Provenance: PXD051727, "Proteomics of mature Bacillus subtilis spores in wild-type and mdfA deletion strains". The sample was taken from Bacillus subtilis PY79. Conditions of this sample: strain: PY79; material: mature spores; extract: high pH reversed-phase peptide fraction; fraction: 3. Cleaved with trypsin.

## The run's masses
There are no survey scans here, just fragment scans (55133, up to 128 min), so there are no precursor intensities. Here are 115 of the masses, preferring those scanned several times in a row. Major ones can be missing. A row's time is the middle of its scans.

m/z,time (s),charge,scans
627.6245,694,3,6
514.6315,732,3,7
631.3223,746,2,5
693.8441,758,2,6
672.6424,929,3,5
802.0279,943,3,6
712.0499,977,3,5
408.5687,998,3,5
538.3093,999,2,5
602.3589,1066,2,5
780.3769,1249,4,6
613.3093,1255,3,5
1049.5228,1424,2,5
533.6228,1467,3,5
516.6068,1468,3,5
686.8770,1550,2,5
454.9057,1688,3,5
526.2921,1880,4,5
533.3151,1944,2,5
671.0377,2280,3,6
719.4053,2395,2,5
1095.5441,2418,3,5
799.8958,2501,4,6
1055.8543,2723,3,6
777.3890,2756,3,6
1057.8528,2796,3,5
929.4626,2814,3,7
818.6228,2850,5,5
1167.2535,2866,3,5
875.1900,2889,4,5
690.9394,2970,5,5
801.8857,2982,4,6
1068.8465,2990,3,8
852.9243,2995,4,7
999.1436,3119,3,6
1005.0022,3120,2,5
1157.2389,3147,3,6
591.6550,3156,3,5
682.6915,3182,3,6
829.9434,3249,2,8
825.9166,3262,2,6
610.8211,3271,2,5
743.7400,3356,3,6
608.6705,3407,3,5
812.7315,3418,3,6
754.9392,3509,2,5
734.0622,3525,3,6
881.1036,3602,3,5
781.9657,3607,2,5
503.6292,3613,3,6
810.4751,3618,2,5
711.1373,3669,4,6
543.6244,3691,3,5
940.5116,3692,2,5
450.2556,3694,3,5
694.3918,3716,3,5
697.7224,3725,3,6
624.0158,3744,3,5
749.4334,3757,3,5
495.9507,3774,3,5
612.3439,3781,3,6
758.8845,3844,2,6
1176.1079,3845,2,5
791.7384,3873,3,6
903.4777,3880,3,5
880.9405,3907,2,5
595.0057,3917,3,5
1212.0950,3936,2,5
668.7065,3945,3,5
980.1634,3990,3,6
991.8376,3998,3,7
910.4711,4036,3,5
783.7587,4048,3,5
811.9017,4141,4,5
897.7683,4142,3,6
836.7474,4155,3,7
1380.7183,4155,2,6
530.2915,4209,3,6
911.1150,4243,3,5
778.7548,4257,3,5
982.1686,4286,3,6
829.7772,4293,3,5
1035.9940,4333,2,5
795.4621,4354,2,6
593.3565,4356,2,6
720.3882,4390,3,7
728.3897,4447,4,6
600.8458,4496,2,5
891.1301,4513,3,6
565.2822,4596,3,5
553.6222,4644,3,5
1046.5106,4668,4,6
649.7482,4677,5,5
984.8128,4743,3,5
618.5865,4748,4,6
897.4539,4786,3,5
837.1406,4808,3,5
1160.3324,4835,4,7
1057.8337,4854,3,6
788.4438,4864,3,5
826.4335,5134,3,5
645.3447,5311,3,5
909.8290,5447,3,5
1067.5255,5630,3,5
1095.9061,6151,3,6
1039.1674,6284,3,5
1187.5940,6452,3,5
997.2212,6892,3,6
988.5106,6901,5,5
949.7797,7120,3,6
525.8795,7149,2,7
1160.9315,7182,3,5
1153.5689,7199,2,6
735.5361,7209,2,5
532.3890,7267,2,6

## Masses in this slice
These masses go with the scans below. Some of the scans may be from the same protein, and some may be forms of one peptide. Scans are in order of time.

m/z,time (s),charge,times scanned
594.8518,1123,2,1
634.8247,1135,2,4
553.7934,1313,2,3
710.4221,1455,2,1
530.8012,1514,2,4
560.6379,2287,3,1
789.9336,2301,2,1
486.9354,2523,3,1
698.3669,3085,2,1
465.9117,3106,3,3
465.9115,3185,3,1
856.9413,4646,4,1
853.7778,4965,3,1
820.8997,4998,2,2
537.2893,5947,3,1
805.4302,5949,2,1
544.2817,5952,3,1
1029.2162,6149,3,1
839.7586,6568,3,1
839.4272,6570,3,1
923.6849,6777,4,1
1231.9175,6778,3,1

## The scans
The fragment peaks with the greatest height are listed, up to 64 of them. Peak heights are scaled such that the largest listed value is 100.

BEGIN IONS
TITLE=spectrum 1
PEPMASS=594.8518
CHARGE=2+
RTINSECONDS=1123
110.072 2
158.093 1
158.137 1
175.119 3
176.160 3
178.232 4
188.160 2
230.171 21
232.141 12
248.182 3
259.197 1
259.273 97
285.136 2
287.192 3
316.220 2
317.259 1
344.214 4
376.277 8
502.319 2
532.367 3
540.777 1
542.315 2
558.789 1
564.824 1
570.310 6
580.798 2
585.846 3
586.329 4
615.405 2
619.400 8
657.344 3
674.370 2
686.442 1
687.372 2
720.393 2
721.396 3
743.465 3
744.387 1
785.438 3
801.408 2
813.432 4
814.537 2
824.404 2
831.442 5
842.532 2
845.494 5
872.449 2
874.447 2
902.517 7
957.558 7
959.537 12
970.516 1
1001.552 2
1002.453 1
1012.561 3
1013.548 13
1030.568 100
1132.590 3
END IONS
Candidates:
  K[+229.1629]GSLAGVDGR - fair, 70%
  [+229.1629]-KGSLAGVDGR - speculative, 20%
Positional isomers that this scan does not fully resolve.
Peak annotations (top candidate): 230.171 whole tag; 232.141 y(2); 957.558 b(8); 831.442 y(9); 743.465 b(6); 585.846 prec-18(2+); 175.119 y(1); 842.532 b(7); 502.319 b(3); 814.537 a(7); 615.405 b(4); 158.093 y(1)-17; 686.442 b(5)

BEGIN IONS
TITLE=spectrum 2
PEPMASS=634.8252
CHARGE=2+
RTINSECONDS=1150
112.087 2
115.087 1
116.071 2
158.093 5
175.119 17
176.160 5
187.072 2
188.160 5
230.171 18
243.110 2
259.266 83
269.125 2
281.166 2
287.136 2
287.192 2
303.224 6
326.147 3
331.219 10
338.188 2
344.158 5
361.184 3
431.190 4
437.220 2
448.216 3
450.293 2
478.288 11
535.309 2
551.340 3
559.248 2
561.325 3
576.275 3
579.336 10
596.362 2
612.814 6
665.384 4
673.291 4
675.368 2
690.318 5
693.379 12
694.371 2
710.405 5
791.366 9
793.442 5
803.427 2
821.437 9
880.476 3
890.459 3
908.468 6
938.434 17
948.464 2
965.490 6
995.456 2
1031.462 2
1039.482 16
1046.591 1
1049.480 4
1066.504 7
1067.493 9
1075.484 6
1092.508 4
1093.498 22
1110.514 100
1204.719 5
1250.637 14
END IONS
Candidates:
  [+229.1629]-TFTNQSGER - firm, 99%
Peak annotations: 230.171 whole tag; 175.119 y(1); 938.434 y(8); 693.379 b(4); 478.288 b(2); 579.336 b(3); 331.219 b(1); 821.437 b(5); 791.366 y(7); 908.468 b(6); 965.490 b(7); 303.224 a(1); 793.442 a(5); 690.318 y(6); 344.158 y(3)-17; 158.093 y(1)-17; 673.291 y(6)-17; 431.190 y(4)-17; 665.384 a(4); 448.216 y(4); 880.476 a(6); 890.459 b(6)-18; 561.325 b(3)-18; 576.275 y(5); 551.340 a(3); 361.184 y(3); 450.293 a(2); 559.248 y(5)-17; 112.087 imm. R-17; 803.427 b(5)-18; 948.464 b(7)-17; 675.368 b(4)-18; 287.136 y(2)-17

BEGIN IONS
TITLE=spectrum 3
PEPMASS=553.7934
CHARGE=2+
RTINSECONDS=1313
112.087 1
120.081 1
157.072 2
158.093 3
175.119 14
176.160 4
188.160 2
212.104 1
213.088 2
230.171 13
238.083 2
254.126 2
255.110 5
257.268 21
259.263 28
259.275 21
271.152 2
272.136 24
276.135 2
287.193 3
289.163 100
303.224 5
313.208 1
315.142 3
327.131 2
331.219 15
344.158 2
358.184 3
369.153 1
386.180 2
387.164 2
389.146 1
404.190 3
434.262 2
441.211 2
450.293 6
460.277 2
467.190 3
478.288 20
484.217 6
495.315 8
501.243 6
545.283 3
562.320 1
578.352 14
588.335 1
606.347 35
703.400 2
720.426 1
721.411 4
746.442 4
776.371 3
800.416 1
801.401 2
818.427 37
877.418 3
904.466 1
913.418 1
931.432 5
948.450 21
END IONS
Candidates:
  [+229.1629]-TFQPN[+0.9840]NR - firm, 99%
Peak annotations: 289.163 y(2); 818.427 b(5); 606.347 b(3); 272.136 y(2)-17; 478.288 b(2); 331.219 b(1); 175.119 y(1); 578.352 a(3); 230.171 whole tag; 484.217 y(4)-17; 450.293 a(2); 501.243 y(4); 303.224 a(1); 776.371 y(6); 545.283 prec-17(2+); 404.190 y(3); 158.093 y(1)-17; 801.401 b(5)-17; 460.277 b(2)-18; 213.088 internal PN[+0.9840]; 327.131 internal PN[+0.9840]N; 386.180 y(3)-18; 387.164 y(3)-17; 271.152 y(2)-18; 276.135 internal FQ; 703.400 b(4); 112.087 imm. R-17; 588.335 b(3)-18; 800.416 b(5)-18; 120.081 imm. F

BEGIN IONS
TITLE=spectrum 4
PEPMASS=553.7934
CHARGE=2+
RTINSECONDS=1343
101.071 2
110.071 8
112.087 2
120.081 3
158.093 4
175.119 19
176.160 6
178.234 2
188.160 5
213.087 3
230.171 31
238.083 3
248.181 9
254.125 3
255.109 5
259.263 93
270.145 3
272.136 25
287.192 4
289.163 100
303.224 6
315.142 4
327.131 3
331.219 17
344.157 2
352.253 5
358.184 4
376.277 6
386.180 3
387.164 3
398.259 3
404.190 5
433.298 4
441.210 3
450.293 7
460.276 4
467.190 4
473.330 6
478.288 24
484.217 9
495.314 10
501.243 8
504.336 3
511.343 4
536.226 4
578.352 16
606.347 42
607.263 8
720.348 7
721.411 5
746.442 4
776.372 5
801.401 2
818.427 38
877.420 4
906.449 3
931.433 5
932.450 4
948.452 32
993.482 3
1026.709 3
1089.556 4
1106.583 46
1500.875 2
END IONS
The same precursor as scan 3. The peaks in common include scan 3's b(2), b(3), b(5), y(1), y(2), y(3), y(4) and y(6).
Candidates:
  [+229.1629]-TFQPN[+0.9840]NR - firm, 99%
Peak annotations: 289.163 y(2); 1106.583 prec; 606.347 b(3); 818.427 b(5); 230.171 whole tag; 272.136 y(2)-17; 478.288 b(2); 175.119 y(1); 331.219 b(1); 578.352 a(3); 484.217 y(4)-17; 501.243 y(4); 450.293 a(2); 303.224 a(1); 776.372 y(6); 404.190 y(3); 158.093 y(1)-17; 460.276 b(2)-18; 327.131 internal PN[+0.9840]N; 386.180 y(3)-18; 213.087 internal PN[+0.9840]; 387.164 y(3)-17; 120.081 imm. F; 112.087 imm. R-17; 801.401 b(5)-17; 101.071 imm. Q

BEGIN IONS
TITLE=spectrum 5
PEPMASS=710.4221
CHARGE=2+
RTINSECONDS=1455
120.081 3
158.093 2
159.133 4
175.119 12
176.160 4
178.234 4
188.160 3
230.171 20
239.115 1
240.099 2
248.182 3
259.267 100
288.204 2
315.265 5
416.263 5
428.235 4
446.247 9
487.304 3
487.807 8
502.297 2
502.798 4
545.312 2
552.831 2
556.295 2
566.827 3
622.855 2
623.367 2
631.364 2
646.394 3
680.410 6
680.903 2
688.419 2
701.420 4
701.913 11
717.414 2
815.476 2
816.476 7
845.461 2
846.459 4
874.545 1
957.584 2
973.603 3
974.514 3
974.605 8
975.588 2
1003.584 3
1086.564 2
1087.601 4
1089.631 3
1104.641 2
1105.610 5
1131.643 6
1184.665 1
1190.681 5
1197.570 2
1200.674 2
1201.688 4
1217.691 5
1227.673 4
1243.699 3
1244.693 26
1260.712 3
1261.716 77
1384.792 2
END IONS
Candidates:
  [+229.1629]-TDK[+229.1629]AEQLR at M+1 - fair, 70%
Peak annotations: 230.171 whole tag; 175.119 y(1); 446.247 b(2); 487.807 y(6)(2+) isotope; 974.605 y(6) isotope; 1131.643 b(6); 416.263 y(3); 428.235 b(2)-18; 502.798 b(5)(2+) isotope; 973.603 y(6); 487.304 y(6)(2+); 1003.584 b(5); 502.297 b(5)(2+); 975.588 a(5); 288.204 y(2); 158.093 y(1)-17; 874.545 b(4)

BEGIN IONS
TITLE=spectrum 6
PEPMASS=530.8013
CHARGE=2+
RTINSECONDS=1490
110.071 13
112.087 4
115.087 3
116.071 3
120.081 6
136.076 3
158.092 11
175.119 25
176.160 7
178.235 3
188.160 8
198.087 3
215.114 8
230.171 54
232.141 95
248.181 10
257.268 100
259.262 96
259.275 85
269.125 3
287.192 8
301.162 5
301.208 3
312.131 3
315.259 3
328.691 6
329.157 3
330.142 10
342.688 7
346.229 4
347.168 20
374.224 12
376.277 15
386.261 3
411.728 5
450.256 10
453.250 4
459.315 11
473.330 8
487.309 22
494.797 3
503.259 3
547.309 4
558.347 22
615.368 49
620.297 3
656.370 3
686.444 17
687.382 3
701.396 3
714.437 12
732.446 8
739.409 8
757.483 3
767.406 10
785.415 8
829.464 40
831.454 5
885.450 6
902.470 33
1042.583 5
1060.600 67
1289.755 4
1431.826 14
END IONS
Candidates:
  [+229.1629]-GSLAGVDGR - firm, 99%
Peak annotations: 232.141 y(2); 1060.600 prec; 230.171 whole tag; 615.368 b(5); 829.464 b(7); 175.119 y(1); 558.347 b(4); 487.309 b(3); 347.168 y(3); 686.444 a(6); 714.437 b(6); 374.224 b(2); 158.092 y(1)-17; 459.315 a(3); 330.142 y(3)-17; 287.192 b(1); 215.114 y(2)-17; 346.229 a(2); 112.087 imm. R-17; 329.157 y(3)-18; 687.382 y(7); 503.259 y(5)

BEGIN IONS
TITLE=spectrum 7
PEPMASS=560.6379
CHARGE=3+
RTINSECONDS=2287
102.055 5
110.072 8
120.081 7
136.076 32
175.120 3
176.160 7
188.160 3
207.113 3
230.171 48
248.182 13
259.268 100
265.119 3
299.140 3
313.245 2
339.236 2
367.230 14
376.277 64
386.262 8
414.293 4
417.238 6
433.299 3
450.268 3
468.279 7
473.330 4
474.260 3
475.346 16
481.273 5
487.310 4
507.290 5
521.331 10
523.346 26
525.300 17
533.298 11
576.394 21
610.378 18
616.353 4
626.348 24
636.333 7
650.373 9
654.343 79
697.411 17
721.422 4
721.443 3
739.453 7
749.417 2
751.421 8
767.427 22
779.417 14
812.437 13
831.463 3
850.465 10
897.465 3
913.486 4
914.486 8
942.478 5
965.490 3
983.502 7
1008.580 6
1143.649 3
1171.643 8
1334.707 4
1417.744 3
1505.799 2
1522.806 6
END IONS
Candidates:
  [+229.1629]-HTGELTDSSFK[+229.1629] - firm, 99%
Peak annotations: 654.343 b(4); 376.277 y(1); 230.171 whole tag; 523.346 y(2); 626.348 a(4); 767.427 b(5); 610.378 y(3); 697.411 y(4); 525.300 b(3); 367.230 b(1); 812.437 y(5); 850.465 b(6)-18; 110.072 imm. H; 468.279 b(2); 983.502 b(7); 636.333 b(4)-18; 120.081 imm. F; 102.055 imm. E; 507.290 b(3)-18; 913.486 y(6); 450.268 b(2)-18; 965.490 b(7)-18; 339.236 a(1); 749.417 b(5)-18

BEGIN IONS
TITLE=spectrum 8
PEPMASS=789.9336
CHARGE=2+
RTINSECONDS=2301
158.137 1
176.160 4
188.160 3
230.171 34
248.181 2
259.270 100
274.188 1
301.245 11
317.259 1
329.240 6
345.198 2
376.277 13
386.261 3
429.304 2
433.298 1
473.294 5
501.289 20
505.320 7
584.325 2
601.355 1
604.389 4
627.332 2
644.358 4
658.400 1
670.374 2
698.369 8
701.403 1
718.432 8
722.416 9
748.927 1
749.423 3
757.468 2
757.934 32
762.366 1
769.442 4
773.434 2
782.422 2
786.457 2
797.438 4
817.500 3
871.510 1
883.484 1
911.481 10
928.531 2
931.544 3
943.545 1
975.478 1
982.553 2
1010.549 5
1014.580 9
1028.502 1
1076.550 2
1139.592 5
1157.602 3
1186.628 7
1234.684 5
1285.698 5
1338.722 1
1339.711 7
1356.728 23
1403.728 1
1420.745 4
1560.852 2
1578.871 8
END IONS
Candidates:
  [+229.1629]-VGDM[+15.9949]NVNVEK[+229.1629] - firm, 99%
Peak annotations: 230.171 whole tag; 757.934 prec-64(2+); 501.289 b(3); 376.277 y(1); 301.245 a(1); 911.481 b(7)-64; 1014.580 y(7)-64; 718.432 y(4); 698.369 b(5)-64; 505.320 y(2); 1186.628 y(9)-64; 329.240 b(1); 473.294 a(3); 1010.549 b(8)-64; 1139.592 b(9)-64; 604.389 y(3); 797.438 b(6)-64; 817.500 y(5); 386.261 b(2); 931.544 y(6); 584.325 b(4)-64; 975.478 b(7); 701.403 y(4)-17; 762.366 b(5)

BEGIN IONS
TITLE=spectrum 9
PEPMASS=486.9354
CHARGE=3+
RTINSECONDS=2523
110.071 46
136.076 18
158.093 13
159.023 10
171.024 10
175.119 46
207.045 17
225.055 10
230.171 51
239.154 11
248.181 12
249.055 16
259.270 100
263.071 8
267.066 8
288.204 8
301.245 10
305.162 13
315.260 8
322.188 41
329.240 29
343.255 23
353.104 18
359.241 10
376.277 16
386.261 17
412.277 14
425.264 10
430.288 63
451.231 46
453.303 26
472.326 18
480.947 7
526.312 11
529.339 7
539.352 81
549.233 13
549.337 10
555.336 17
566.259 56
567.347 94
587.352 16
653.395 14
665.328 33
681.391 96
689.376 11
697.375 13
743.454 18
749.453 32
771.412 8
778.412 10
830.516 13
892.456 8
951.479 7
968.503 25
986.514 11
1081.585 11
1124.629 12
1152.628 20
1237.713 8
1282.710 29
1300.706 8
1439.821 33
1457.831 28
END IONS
Candidates:
  [+229.1629]-VTHNLVN[+0.9840]EFR - firm, 99%
Peak annotations: 681.391 b(4); 567.347 b(3); 539.352 a(3); 430.288 b(2); 566.259 y(4); 230.171 whole tag; 175.119 y(1); 451.231 y(3); 110.071 imm. H; 322.188 y(2); 665.328 y(5); 329.240 b(1); 412.277 b(2)-18; 653.395 a(4); 305.162 y(2)-17; 158.093 y(1)-17; 549.233 y(4)-17; 301.245 a(1); 549.337 b(3)-18; 778.412 y(6); 892.456 y(7)

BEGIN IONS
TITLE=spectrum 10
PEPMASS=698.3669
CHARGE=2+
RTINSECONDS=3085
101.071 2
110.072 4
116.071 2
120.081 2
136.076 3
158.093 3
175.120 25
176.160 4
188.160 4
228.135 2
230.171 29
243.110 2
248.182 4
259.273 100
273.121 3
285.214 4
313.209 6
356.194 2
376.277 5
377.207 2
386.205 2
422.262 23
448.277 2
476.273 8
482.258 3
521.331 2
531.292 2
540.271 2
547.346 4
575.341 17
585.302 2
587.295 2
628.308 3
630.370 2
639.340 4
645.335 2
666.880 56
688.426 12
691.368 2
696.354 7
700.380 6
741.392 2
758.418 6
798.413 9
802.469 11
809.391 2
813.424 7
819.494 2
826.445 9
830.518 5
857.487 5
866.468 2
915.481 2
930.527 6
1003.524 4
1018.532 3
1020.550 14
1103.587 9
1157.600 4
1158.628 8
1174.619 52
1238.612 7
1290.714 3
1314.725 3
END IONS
Candidates:
  [+229.1629]-HDVDLPWER - good, 90%
Peak annotations: 230.171 whole tag; 175.120 y(1); 696.354 b(4); 700.380 y(5); 110.072 imm. H; 158.093 y(1)-17; 482.258 b(2); 587.295 y(4)
Probable second peptide in the scan: [+229.1629]-M[+15.9949]YVLNQLDR (2+, m/z 698.88): 531.292 y(4); 540.271 b(2); 639.340 b(3); 645.335 y(5); 758.418 y(6); 857.487 y(7); 866.468 b(5); 1020.550 y(8)

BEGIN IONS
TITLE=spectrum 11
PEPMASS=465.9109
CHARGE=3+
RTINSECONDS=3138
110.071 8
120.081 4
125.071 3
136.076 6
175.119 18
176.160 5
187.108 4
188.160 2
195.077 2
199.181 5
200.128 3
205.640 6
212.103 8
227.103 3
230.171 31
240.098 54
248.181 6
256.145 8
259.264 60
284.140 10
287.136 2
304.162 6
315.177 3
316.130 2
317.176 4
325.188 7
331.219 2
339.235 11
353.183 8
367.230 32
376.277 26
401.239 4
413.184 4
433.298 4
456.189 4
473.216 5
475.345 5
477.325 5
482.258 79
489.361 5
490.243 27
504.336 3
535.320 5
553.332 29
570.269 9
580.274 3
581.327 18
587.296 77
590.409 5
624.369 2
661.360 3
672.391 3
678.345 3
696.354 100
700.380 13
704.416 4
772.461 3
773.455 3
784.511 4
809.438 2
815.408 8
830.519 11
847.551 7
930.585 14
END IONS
Same neutral mass as scan 10, in a different charge state. Recurring here: that scan's b(2), b(4), y(1), y(4) and y(5).
Candidates:
  [+229.1629]-HDVDLPWER - firm, 99%
Peak annotations: 696.354 b(4); 482.258 b(2); 587.296 y(4); 367.230 b(1); 230.171 whole tag; 553.332 a(3); 490.243 y(3); 175.119 y(1); 581.327 b(3); 700.380 y(5); 339.235 a(1); 284.140 internal PW; 570.269 y(4)-17; 110.071 imm. H; 815.408 y(6); 256.145 internal PW-28; 304.162 y(2); 473.216 y(3)-17; 413.184 internal PWE; 678.345 b(4)-18; 809.438 b(5); 287.136 y(2)-17; 316.130 internal WE

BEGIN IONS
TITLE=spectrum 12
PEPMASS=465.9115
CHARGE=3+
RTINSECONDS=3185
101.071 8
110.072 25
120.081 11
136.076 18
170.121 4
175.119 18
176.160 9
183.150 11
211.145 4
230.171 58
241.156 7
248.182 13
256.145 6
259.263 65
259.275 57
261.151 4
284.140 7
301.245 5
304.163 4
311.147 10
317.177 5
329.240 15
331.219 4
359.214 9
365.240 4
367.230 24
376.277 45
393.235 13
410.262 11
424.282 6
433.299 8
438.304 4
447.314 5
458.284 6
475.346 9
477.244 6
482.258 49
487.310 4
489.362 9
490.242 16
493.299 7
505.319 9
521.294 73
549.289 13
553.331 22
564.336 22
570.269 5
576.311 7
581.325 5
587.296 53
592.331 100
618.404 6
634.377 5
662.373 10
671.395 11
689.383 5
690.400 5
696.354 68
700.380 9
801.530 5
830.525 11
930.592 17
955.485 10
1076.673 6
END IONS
Same precursor as scan 11. The peaks in common include scan 11's b(2), b(3), b(4), y(1), y(2), y(3), y(4) and y(5).
Candidates:
  [+229.1629]-HDVDLPWER - firm, 99%
Peak annotations: 696.354 b(4); 230.171 whole tag; 587.296 y(4); 482.258 b(2); 110.072 imm. H; 367.230 b(1); 553.331 a(3); 175.119 y(1); 490.242 y(3); 700.380 y(5); 581.325 b(3); 570.269 y(4)-17; 304.163 y(2)

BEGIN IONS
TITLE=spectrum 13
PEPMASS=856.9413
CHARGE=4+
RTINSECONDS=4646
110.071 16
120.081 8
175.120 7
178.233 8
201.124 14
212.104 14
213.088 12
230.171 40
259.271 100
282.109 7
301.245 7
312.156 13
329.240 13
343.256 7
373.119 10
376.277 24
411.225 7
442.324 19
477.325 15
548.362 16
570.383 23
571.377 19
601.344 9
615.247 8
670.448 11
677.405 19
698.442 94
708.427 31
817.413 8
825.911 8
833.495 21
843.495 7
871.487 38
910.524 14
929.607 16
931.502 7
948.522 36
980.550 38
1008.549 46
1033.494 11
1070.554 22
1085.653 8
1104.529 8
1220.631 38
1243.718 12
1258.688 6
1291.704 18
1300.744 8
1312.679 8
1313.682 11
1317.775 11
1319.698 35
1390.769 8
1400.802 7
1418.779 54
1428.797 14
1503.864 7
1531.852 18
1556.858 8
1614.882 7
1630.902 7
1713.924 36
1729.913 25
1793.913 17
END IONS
Candidates:
  [+229.1629]-IVEHYHPDVVIM[+15.9949]DINM[+15.9949]PNVNGVEATK[+229.1629] - good, 90%
Peak annotations: 1418.779 b(10); 1008.549 b(6); 230.171 whole tag; 980.550 a(6); 1220.631 b(8); 871.487 b(5); 1319.698 b(9); 708.427 b(4); 1729.913 b(13)-64; 376.277 y(1); 833.495 y(6); 442.324 b(2); 677.405 y(4); 1531.852 b(11); 1291.704 a(9); 1793.913 b(13); 548.362 y(3); 110.071 imm. H; 477.325 y(2); 312.156 internal PDV; 1390.769 a(10); 843.495 a(5); 1614.882 b(12)-64; 411.225 internal PDVV; 1503.864 a(11); 343.256 b(1)
Probable second peptide in the scan: [+229.1629]-K[+229.1629]QNQQSAGQQGQFGTEFASETDAQQVR (4+, m/z 857.43): 175.120 y(1); 601.344 y(5); 1033.494 y(9); 1085.653 b(5); 1104.529 y(10); 1243.718 b(7); 1300.744 b(8); 1428.797 b(9); 1556.858 b(10)

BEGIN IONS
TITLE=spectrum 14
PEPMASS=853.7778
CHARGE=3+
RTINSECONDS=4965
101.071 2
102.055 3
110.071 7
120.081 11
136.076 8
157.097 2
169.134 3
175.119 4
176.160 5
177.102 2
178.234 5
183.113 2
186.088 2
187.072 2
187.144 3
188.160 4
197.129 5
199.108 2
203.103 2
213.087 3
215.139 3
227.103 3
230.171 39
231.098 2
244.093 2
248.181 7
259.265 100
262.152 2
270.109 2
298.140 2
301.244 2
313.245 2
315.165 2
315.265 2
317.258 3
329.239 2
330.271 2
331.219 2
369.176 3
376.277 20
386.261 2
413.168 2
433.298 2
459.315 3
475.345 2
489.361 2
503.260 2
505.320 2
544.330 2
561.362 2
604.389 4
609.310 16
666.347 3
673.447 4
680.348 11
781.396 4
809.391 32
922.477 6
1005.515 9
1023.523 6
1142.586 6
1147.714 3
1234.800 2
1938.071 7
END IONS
Candidates: none found
Several fragments fit a peptide of similar m/z: [+229.1629]-TYDAEITLGFSTTTEDQTGETVETK[+229.1629]PVNHDIDK[+229.1629]ADVEK[+229.1629] (6+, m/z 853.28): 376.277 y(1); 505.320 y(2); 604.389 y(3); 609.310 b(3); 680.348 b(4); 809.391 b(5); 922.477 b(6); 1023.523 b(7); 1147.714 y(6); 1938.071 y(13)

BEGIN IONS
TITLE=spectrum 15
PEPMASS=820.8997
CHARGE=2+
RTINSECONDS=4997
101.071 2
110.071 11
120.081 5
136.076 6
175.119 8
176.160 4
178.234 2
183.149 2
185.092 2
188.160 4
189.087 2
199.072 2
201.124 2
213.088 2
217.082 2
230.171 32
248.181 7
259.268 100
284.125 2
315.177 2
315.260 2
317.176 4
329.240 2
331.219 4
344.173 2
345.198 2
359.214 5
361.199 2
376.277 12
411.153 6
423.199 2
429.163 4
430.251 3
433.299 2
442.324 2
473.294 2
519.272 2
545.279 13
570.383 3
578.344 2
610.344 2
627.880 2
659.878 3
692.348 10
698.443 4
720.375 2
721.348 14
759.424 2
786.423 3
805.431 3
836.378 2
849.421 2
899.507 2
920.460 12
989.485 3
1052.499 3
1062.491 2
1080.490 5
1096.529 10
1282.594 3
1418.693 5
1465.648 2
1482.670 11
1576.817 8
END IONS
Candidates:
  [+229.1629]-EADFIN[+0.9840]C[+57.0215]VTWR - firm, 99%
Peak annotations: 230.171 whole tag; 721.348 y(5); 545.279 b(3); 920.460 b(6); 1096.529 y(8); 692.348 b(4); 175.119 y(1); 120.081 imm. F; 359.214 b(1); 1080.490 b(7); 331.219 a(1); 805.431 b(5); 1052.499 a(7); 1282.594 y(10); 430.251 b(2); 344.173 y(2)-17; 836.378 y(6); 361.199 y(2)

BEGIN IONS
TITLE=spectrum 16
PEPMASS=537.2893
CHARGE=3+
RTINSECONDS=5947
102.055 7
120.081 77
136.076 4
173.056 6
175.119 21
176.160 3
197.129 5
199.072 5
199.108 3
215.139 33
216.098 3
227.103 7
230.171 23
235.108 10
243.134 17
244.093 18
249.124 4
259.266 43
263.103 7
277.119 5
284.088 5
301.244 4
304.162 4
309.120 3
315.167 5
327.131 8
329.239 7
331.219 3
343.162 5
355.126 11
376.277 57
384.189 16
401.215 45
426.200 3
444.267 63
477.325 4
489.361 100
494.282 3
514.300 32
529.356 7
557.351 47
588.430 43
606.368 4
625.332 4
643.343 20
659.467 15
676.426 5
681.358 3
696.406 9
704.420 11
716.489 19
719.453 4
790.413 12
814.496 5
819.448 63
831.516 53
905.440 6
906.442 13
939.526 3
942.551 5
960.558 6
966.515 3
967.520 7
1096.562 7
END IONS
Candidates:
  [+229.1629]-VDLFDFELPER at M+1 - firm, 99%
Peak annotations: 120.081 imm. F; 444.267 b(2); 819.448 b(5); 557.351 b(3); 401.215 y(3); 215.139 internal EL-28; 514.300 y(4); 230.171 whole tag; 175.119 y(1); 643.343 y(5); 243.134 internal EL; 384.189 y(3)-17; 906.442 y(7) isotope; 790.413 y(6); 704.420 b(4); 235.108 internal FD-28; 967.520 b(6) isotope; 529.356 a(3); 227.103 internal PE; 102.055 imm. E; 329.239 b(1); 263.103 internal FD; 905.440 y(7); 277.119 internal FE; 676.426 a(4); 625.332 y(5)-18; 249.124 internal FE-28; 301.244 a(1); 304.162 y(2); 199.108 internal PE-28; 966.515 b(6)

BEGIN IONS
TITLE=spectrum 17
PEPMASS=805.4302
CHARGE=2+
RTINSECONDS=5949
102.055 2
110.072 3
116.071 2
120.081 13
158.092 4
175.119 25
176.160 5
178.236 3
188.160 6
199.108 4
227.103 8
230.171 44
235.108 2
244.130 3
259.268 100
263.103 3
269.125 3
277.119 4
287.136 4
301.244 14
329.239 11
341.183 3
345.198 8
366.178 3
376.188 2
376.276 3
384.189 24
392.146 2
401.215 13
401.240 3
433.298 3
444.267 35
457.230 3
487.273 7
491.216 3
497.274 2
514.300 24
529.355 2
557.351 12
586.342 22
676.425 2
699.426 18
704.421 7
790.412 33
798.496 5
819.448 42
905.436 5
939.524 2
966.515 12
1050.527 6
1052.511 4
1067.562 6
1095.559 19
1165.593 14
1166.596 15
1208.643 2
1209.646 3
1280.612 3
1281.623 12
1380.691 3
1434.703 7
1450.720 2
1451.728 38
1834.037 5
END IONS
Candidates:
  [+229.1629]-VDLFDFELPER at M+1 - firm, 99%
Peak annotations: 230.171 whole tag; 819.448 b(5); 444.267 b(2); 790.412 y(6); 175.119 y(1); 514.300 y(4); 384.189 y(3)-17; 1095.559 b(7); 1166.596 y(9) isotope; 1165.593 y(9); 301.244 a(1); 120.081 imm. F; 401.215 y(3); 557.351 b(3); 1281.623 y(10) isotope; 966.515 b(6); 329.239 b(1); 227.103 internal PE; 704.421 b(4); 1067.562 a(7); 905.436 y(7); 199.108 internal PE-28; 287.136 y(2)-17; 277.119 internal FE; 158.092 y(1)-17; 1052.511 y(8); 1209.646 b(8) isotope; 491.216 internal DLFD; 1280.612 y(10); 263.103 internal FD; 1208.643 b(8); 529.355 a(3); 497.274 y(4)-17; 676.425 a(4); 376.188 internal DLF; 102.055 imm. E; 235.108 internal FD-28; 392.146 internal DFE

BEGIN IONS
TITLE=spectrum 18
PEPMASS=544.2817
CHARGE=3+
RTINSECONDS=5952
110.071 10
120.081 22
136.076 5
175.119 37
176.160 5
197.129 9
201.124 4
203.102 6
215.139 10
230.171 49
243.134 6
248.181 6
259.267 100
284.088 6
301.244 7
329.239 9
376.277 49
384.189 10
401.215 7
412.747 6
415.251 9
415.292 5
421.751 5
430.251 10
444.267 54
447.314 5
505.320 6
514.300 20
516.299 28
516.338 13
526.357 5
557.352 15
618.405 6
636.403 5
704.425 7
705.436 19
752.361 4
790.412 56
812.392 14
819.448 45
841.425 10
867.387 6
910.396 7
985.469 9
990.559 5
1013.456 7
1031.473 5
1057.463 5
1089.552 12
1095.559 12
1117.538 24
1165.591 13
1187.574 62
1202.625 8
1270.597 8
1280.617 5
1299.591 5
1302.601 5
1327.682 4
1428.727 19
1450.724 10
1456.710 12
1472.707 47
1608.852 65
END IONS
Candidates:
  [+229.1629]-VDLFDFELPER with a sodium ion in place of a proton (+21.982 Da) (unlocalised) - good, 90%
Peak annotations: 1187.574 y(9); 790.412 y(6); 444.267 b(2); 230.171 whole tag; 175.119 y(1); 1117.538 b(7); 120.081 imm. F; 514.300 y(4); 1428.727 a(10); 557.352 b(3); 1089.552 a(7); 1456.710 b(10); 384.189 y(3)-17; 841.425 b(5); 329.239 b(1); 401.215 y(3); 910.396 y(7)-17; 301.244 a(1); 704.425 b(4); 1302.601 y(10); 1057.463 y(8)-17; 1327.682 b(9)

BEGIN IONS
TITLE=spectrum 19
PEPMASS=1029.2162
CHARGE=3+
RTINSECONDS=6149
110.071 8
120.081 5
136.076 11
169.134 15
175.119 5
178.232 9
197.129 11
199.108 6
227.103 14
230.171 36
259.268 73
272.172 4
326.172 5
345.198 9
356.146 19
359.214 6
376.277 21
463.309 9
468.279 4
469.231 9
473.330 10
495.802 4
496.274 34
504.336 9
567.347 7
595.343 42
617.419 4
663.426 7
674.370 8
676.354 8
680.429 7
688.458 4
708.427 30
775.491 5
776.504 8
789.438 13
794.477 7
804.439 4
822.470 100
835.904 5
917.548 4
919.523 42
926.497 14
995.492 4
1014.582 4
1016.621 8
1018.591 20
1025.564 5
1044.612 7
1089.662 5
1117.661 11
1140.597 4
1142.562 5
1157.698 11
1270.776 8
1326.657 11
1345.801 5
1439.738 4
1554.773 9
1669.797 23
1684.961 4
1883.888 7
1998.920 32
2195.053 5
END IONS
Candidates:
  [+229.1629]-EHVINPVVPEELIDEETK[+229.1629]YFIN - good, 90%
Peak annotations: 822.470 b(5); 919.523 b(6); 595.343 b(3); 230.171 whole tag; 496.274 b(2); 708.427 b(4); 1018.591 b(7); 356.146 internal PEE; 136.076 imm. Y; 1117.661 b(8); 469.231 internal PEEL; 110.071 imm. H; 794.477 a(5); 567.347 a(3); 680.429 a(4); 359.214 b(1); 120.081 imm. F; 1089.662 a(8); 326.172 internal VPE; 468.279 a(2); 1014.582 y(6)

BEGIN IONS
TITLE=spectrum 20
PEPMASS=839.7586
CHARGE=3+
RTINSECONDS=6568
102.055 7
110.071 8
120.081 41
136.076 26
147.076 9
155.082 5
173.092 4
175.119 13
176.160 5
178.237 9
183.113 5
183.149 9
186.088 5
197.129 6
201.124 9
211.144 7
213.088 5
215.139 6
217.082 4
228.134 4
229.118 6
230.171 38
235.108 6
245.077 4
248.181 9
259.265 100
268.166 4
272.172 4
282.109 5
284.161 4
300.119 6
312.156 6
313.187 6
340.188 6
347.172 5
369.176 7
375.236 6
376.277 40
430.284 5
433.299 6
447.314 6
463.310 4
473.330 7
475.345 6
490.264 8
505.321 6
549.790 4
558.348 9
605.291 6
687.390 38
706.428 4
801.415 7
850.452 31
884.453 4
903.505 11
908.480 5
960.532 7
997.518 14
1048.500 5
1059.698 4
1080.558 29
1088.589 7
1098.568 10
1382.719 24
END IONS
Candidates:
  [+229.1629]-TVQEYFTVNALESTILDTDQ at M+1 - good, 90%
Peak annotations: 120.081 imm. F; 230.171 whole tag; 687.390 b(4); 850.452 b(5); 1080.558 b(7)-18; 136.076 imm. Y; 1382.719 b(10); 997.518 b(6); 1098.568 b(7); 147.076 y(1); 558.348 b(3); 102.055 imm. E; 430.284 b(2); 245.077 y(2)-17

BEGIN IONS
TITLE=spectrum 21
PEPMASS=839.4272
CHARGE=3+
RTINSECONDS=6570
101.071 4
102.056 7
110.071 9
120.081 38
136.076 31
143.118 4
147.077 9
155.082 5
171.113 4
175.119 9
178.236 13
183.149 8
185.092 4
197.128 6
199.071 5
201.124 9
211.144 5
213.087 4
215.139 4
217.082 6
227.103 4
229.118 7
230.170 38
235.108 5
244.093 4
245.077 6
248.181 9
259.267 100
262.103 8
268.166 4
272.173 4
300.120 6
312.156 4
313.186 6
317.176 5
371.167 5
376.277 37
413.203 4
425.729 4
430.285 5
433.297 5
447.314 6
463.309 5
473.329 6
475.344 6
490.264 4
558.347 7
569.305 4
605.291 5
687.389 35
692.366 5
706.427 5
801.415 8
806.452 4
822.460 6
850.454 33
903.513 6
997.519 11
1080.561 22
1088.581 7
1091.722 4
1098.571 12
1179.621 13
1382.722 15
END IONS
Candidates:
  [+229.1629]-TVQEYFTVNALESTILDTDQ - good, 90%
Peak annotations: 230.170 whole tag; 120.081 imm. F; 687.389 b(4); 850.454 b(5); 136.076 imm. Y; 1080.561 b(7)-18; 1382.722 b(10); 1179.621 b(8)-18; 1098.571 b(7); 997.519 b(6); 147.077 y(1); 262.103 y(2); 558.347 b(3); 102.056 imm. E; 822.460 a(5); 245.077 y(2)-17; 430.285 b(2); 244.093 y(2)-18; 101.071 imm. Q

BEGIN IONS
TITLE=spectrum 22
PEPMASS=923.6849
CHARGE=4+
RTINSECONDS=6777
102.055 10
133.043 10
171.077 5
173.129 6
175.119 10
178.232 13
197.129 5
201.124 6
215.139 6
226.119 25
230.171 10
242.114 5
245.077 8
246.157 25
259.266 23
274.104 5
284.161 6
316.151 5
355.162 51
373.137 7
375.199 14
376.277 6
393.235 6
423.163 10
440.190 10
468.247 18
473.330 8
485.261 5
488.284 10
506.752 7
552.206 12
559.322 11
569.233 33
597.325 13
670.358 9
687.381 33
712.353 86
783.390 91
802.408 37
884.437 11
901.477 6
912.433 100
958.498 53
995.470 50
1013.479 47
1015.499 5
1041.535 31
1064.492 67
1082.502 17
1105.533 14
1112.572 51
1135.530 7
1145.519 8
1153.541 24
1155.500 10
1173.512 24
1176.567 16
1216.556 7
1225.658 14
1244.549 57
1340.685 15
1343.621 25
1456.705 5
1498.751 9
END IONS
Candidates:
  [+229.1629]-YGFDAETC[+57.0215]AVLTSIDEQSADIAM[+15.9949]GVDQALEAR - firm, 99%
Peak annotations: 912.433 b(6); 783.390 b(5); 712.353 b(4); 1244.549 b(9); 958.498 y(9); 1112.572 y(11)-64; 995.470 b(7)-18; 1013.479 b(7); 802.408 y(7); 687.381 y(6); 1041.535 y(10)-64; 1343.621 b(10); 246.157 y(2); 1173.512 b(8); 1176.567 y(11); 1340.685 y(13)-64; 375.199 y(3); 1105.533 y(10); 1225.658 y(12)-64; 597.325 b(3); 559.322 y(5); 884.437 a(6); 230.171 whole tag; 1155.500 b(8)-18; 488.284 y(4); 175.119 y(1); 102.055 imm. E; 133.043 imm. C(cam); 670.358 y(6)-17; 1498.751 y(15)-64; 1145.519 a(8); 245.077 internal DE; 1216.556 a(9); 373.137 internal DEQ; 901.477 y(8); 173.129 internal SI-28; 215.139 internal LT; 393.235 b(1); 201.124 internal SI; 1456.705 b(11); 274.104 internal SAD; 197.129 internal LT-18; 316.151 internal SID

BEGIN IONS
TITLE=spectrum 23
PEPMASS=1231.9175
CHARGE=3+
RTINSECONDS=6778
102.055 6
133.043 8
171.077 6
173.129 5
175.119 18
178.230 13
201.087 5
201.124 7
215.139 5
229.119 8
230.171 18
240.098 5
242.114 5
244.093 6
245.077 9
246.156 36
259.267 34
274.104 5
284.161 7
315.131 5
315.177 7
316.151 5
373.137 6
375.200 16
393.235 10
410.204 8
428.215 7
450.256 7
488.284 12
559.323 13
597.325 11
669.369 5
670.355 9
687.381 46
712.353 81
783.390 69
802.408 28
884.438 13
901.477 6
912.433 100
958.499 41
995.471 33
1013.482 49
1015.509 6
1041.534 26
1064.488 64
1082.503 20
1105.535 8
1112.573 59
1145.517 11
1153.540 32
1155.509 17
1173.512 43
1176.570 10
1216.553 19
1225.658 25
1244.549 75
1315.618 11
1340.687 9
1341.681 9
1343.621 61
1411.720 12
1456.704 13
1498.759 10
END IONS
Candidates:
  [+229.1629]-YGFDAETC[+57.0215]AVLTSIDEQSADIAM[+15.9949]GVDQALEAR at M+2 - firm, 98%
Peak annotations: 912.433 b(6); 712.353 b(4); 1244.549 b(9); 783.390 b(5); 1343.621 b(10); 1112.573 y(11)-64; 1013.482 b(7); 687.381 y(6); 1173.512 b(8); 958.499 y(9); 246.156 y(2); 995.471 b(7)-18; 802.408 y(7); 1041.534 y(10)-64; 1225.658 y(12)-64; 1216.553 a(9); 175.119 y(1); 230.171 whole tag; 1155.509 b(8)-18; 375.200 y(3); 1456.704 b(11); 559.323 y(5); 884.438 a(6); 488.284 y(4); 1411.720 y(14)-64; 1315.618 a(10); 1145.517 a(8); 597.325 b(3); 1498.759 y(15)-64; 393.235 b(1); 1176.570 y(11); 1341.681 y(13)-64 isotope; 245.077 internal DE; 1340.687 y(13)-64; 670.355 y(6)-17; 1105.535 y(10); 133.043 imm. C(cam); 229.119 internal ID; 450.256 b(2); 201.124 internal SI; 428.215 internal DQAL; 901.477 y(8); 373.137 internal DEQ; 244.093 internal DQ; 102.055 imm. E; 173.129 internal SI-28; 215.139 internal LT; 669.369 y(6)-18; 201.087 internal AE; 315.131 internal DQA; 274.104 internal SAD; 316.151 internal SID

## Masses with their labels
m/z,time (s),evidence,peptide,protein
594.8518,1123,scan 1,K[+229.1629]GSLAGVDGR (site uncertain),ssbA
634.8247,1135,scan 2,[+229.1629]-TFTNQSGER,ssbA
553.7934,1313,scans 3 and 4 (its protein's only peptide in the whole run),[+229.1629]-TFQPN[+0.9840]NR,rpmH (rests on one peptide)
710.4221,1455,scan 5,[+229.1629]-TDK[+229.1629]AEQLR at M+1 (uncertain),"metK, if the peptide is right"
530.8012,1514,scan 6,[+229.1629]-GSLAGVDGR,ssbA
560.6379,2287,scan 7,[+229.1629]-HTGELTDSSFK[+229.1629],queA
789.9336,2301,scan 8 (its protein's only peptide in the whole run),[+229.1629]-VGDM[+15.9949]NVNVEK[+229.1629],yvrC (rests on one peptide)
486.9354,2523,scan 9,[+229.1629]-VTHNLVN[+0.9840]EFR,degU
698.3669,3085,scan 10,[+229.1629]-HDVDLPWER,metK
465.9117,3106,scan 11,[+229.1629]-HDVDLPWER,metK
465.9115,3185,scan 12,[+229.1629]-HDVDLPWER,metK
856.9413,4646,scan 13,[+229.1629]-IVEHYHPDVVIM[+15.9949]DINM[+15.9949]PNVNGVEATK[+229.1629],degU
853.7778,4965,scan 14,not assigned,-
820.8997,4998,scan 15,[+229.1629]-EADFIN[+0.9840]C[+57.0215]VTWR,ssbA
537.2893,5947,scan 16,[+229.1629]-VDLFDFELPER at M+1,queA
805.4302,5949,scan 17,[+229.1629]-VDLFDFELPER at M+1,queA
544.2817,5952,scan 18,[+229.1629]-VDLFDFELPER with a sodium ion in place of a proton (+21.982 Da); the site is not settled,queA
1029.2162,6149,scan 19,[+229.1629]-EHVINPVVPEELIDEETK[+229.1629]YFIN,metK
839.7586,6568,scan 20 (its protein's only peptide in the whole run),[+229.1629]-TVQEYFTVNALESTILDTDQ at M+1,yycI (rests on one peptide)
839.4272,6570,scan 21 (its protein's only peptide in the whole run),[+229.1629]-TVQEYFTVNALESTILDTDQ,yycI (rests on one peptide)
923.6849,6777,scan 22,[+229.1629]-YGFDAETC[+57.0215]AVLTSIDEQSADIAM[+15.9949]GVDQALEAR,metK
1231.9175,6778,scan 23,[+229.1629]-YGFDAETC[+57.0215]AVLTSIDEQSADIAM[+15.9949]GVDQALEAR at M+2,metK

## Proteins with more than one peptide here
- Scans 1, 2, 6 and 15: 4 peptides of Single-stranded DNA-binding protein A (ssbA, P37455). These scans cover residues 36-55 and 67-76 of its 172 residues.
- Scans 7, 16, 17 and 18: 2 peptides of S-adenosylmethionine:tRNA ribosyltransferase-isomerase (queA, O32054). These scans cover residues 3-13 and 34-44 of its 342 residues.
- Scans 9 and 13: 2 peptides of Transcriptional regulatory protein DegU (degU, P13800). These scans cover residues 44-69 and 131-140 of its 229 residues.
- Scans 10, 11, 12, 19, 22 and 23: 3 peptides of S-adenosylmethionine synthase (metK, P54419). These scans cover residues 85-116, 219-240 and 378-386 of its 400 residues. Scan 5 may belong here too.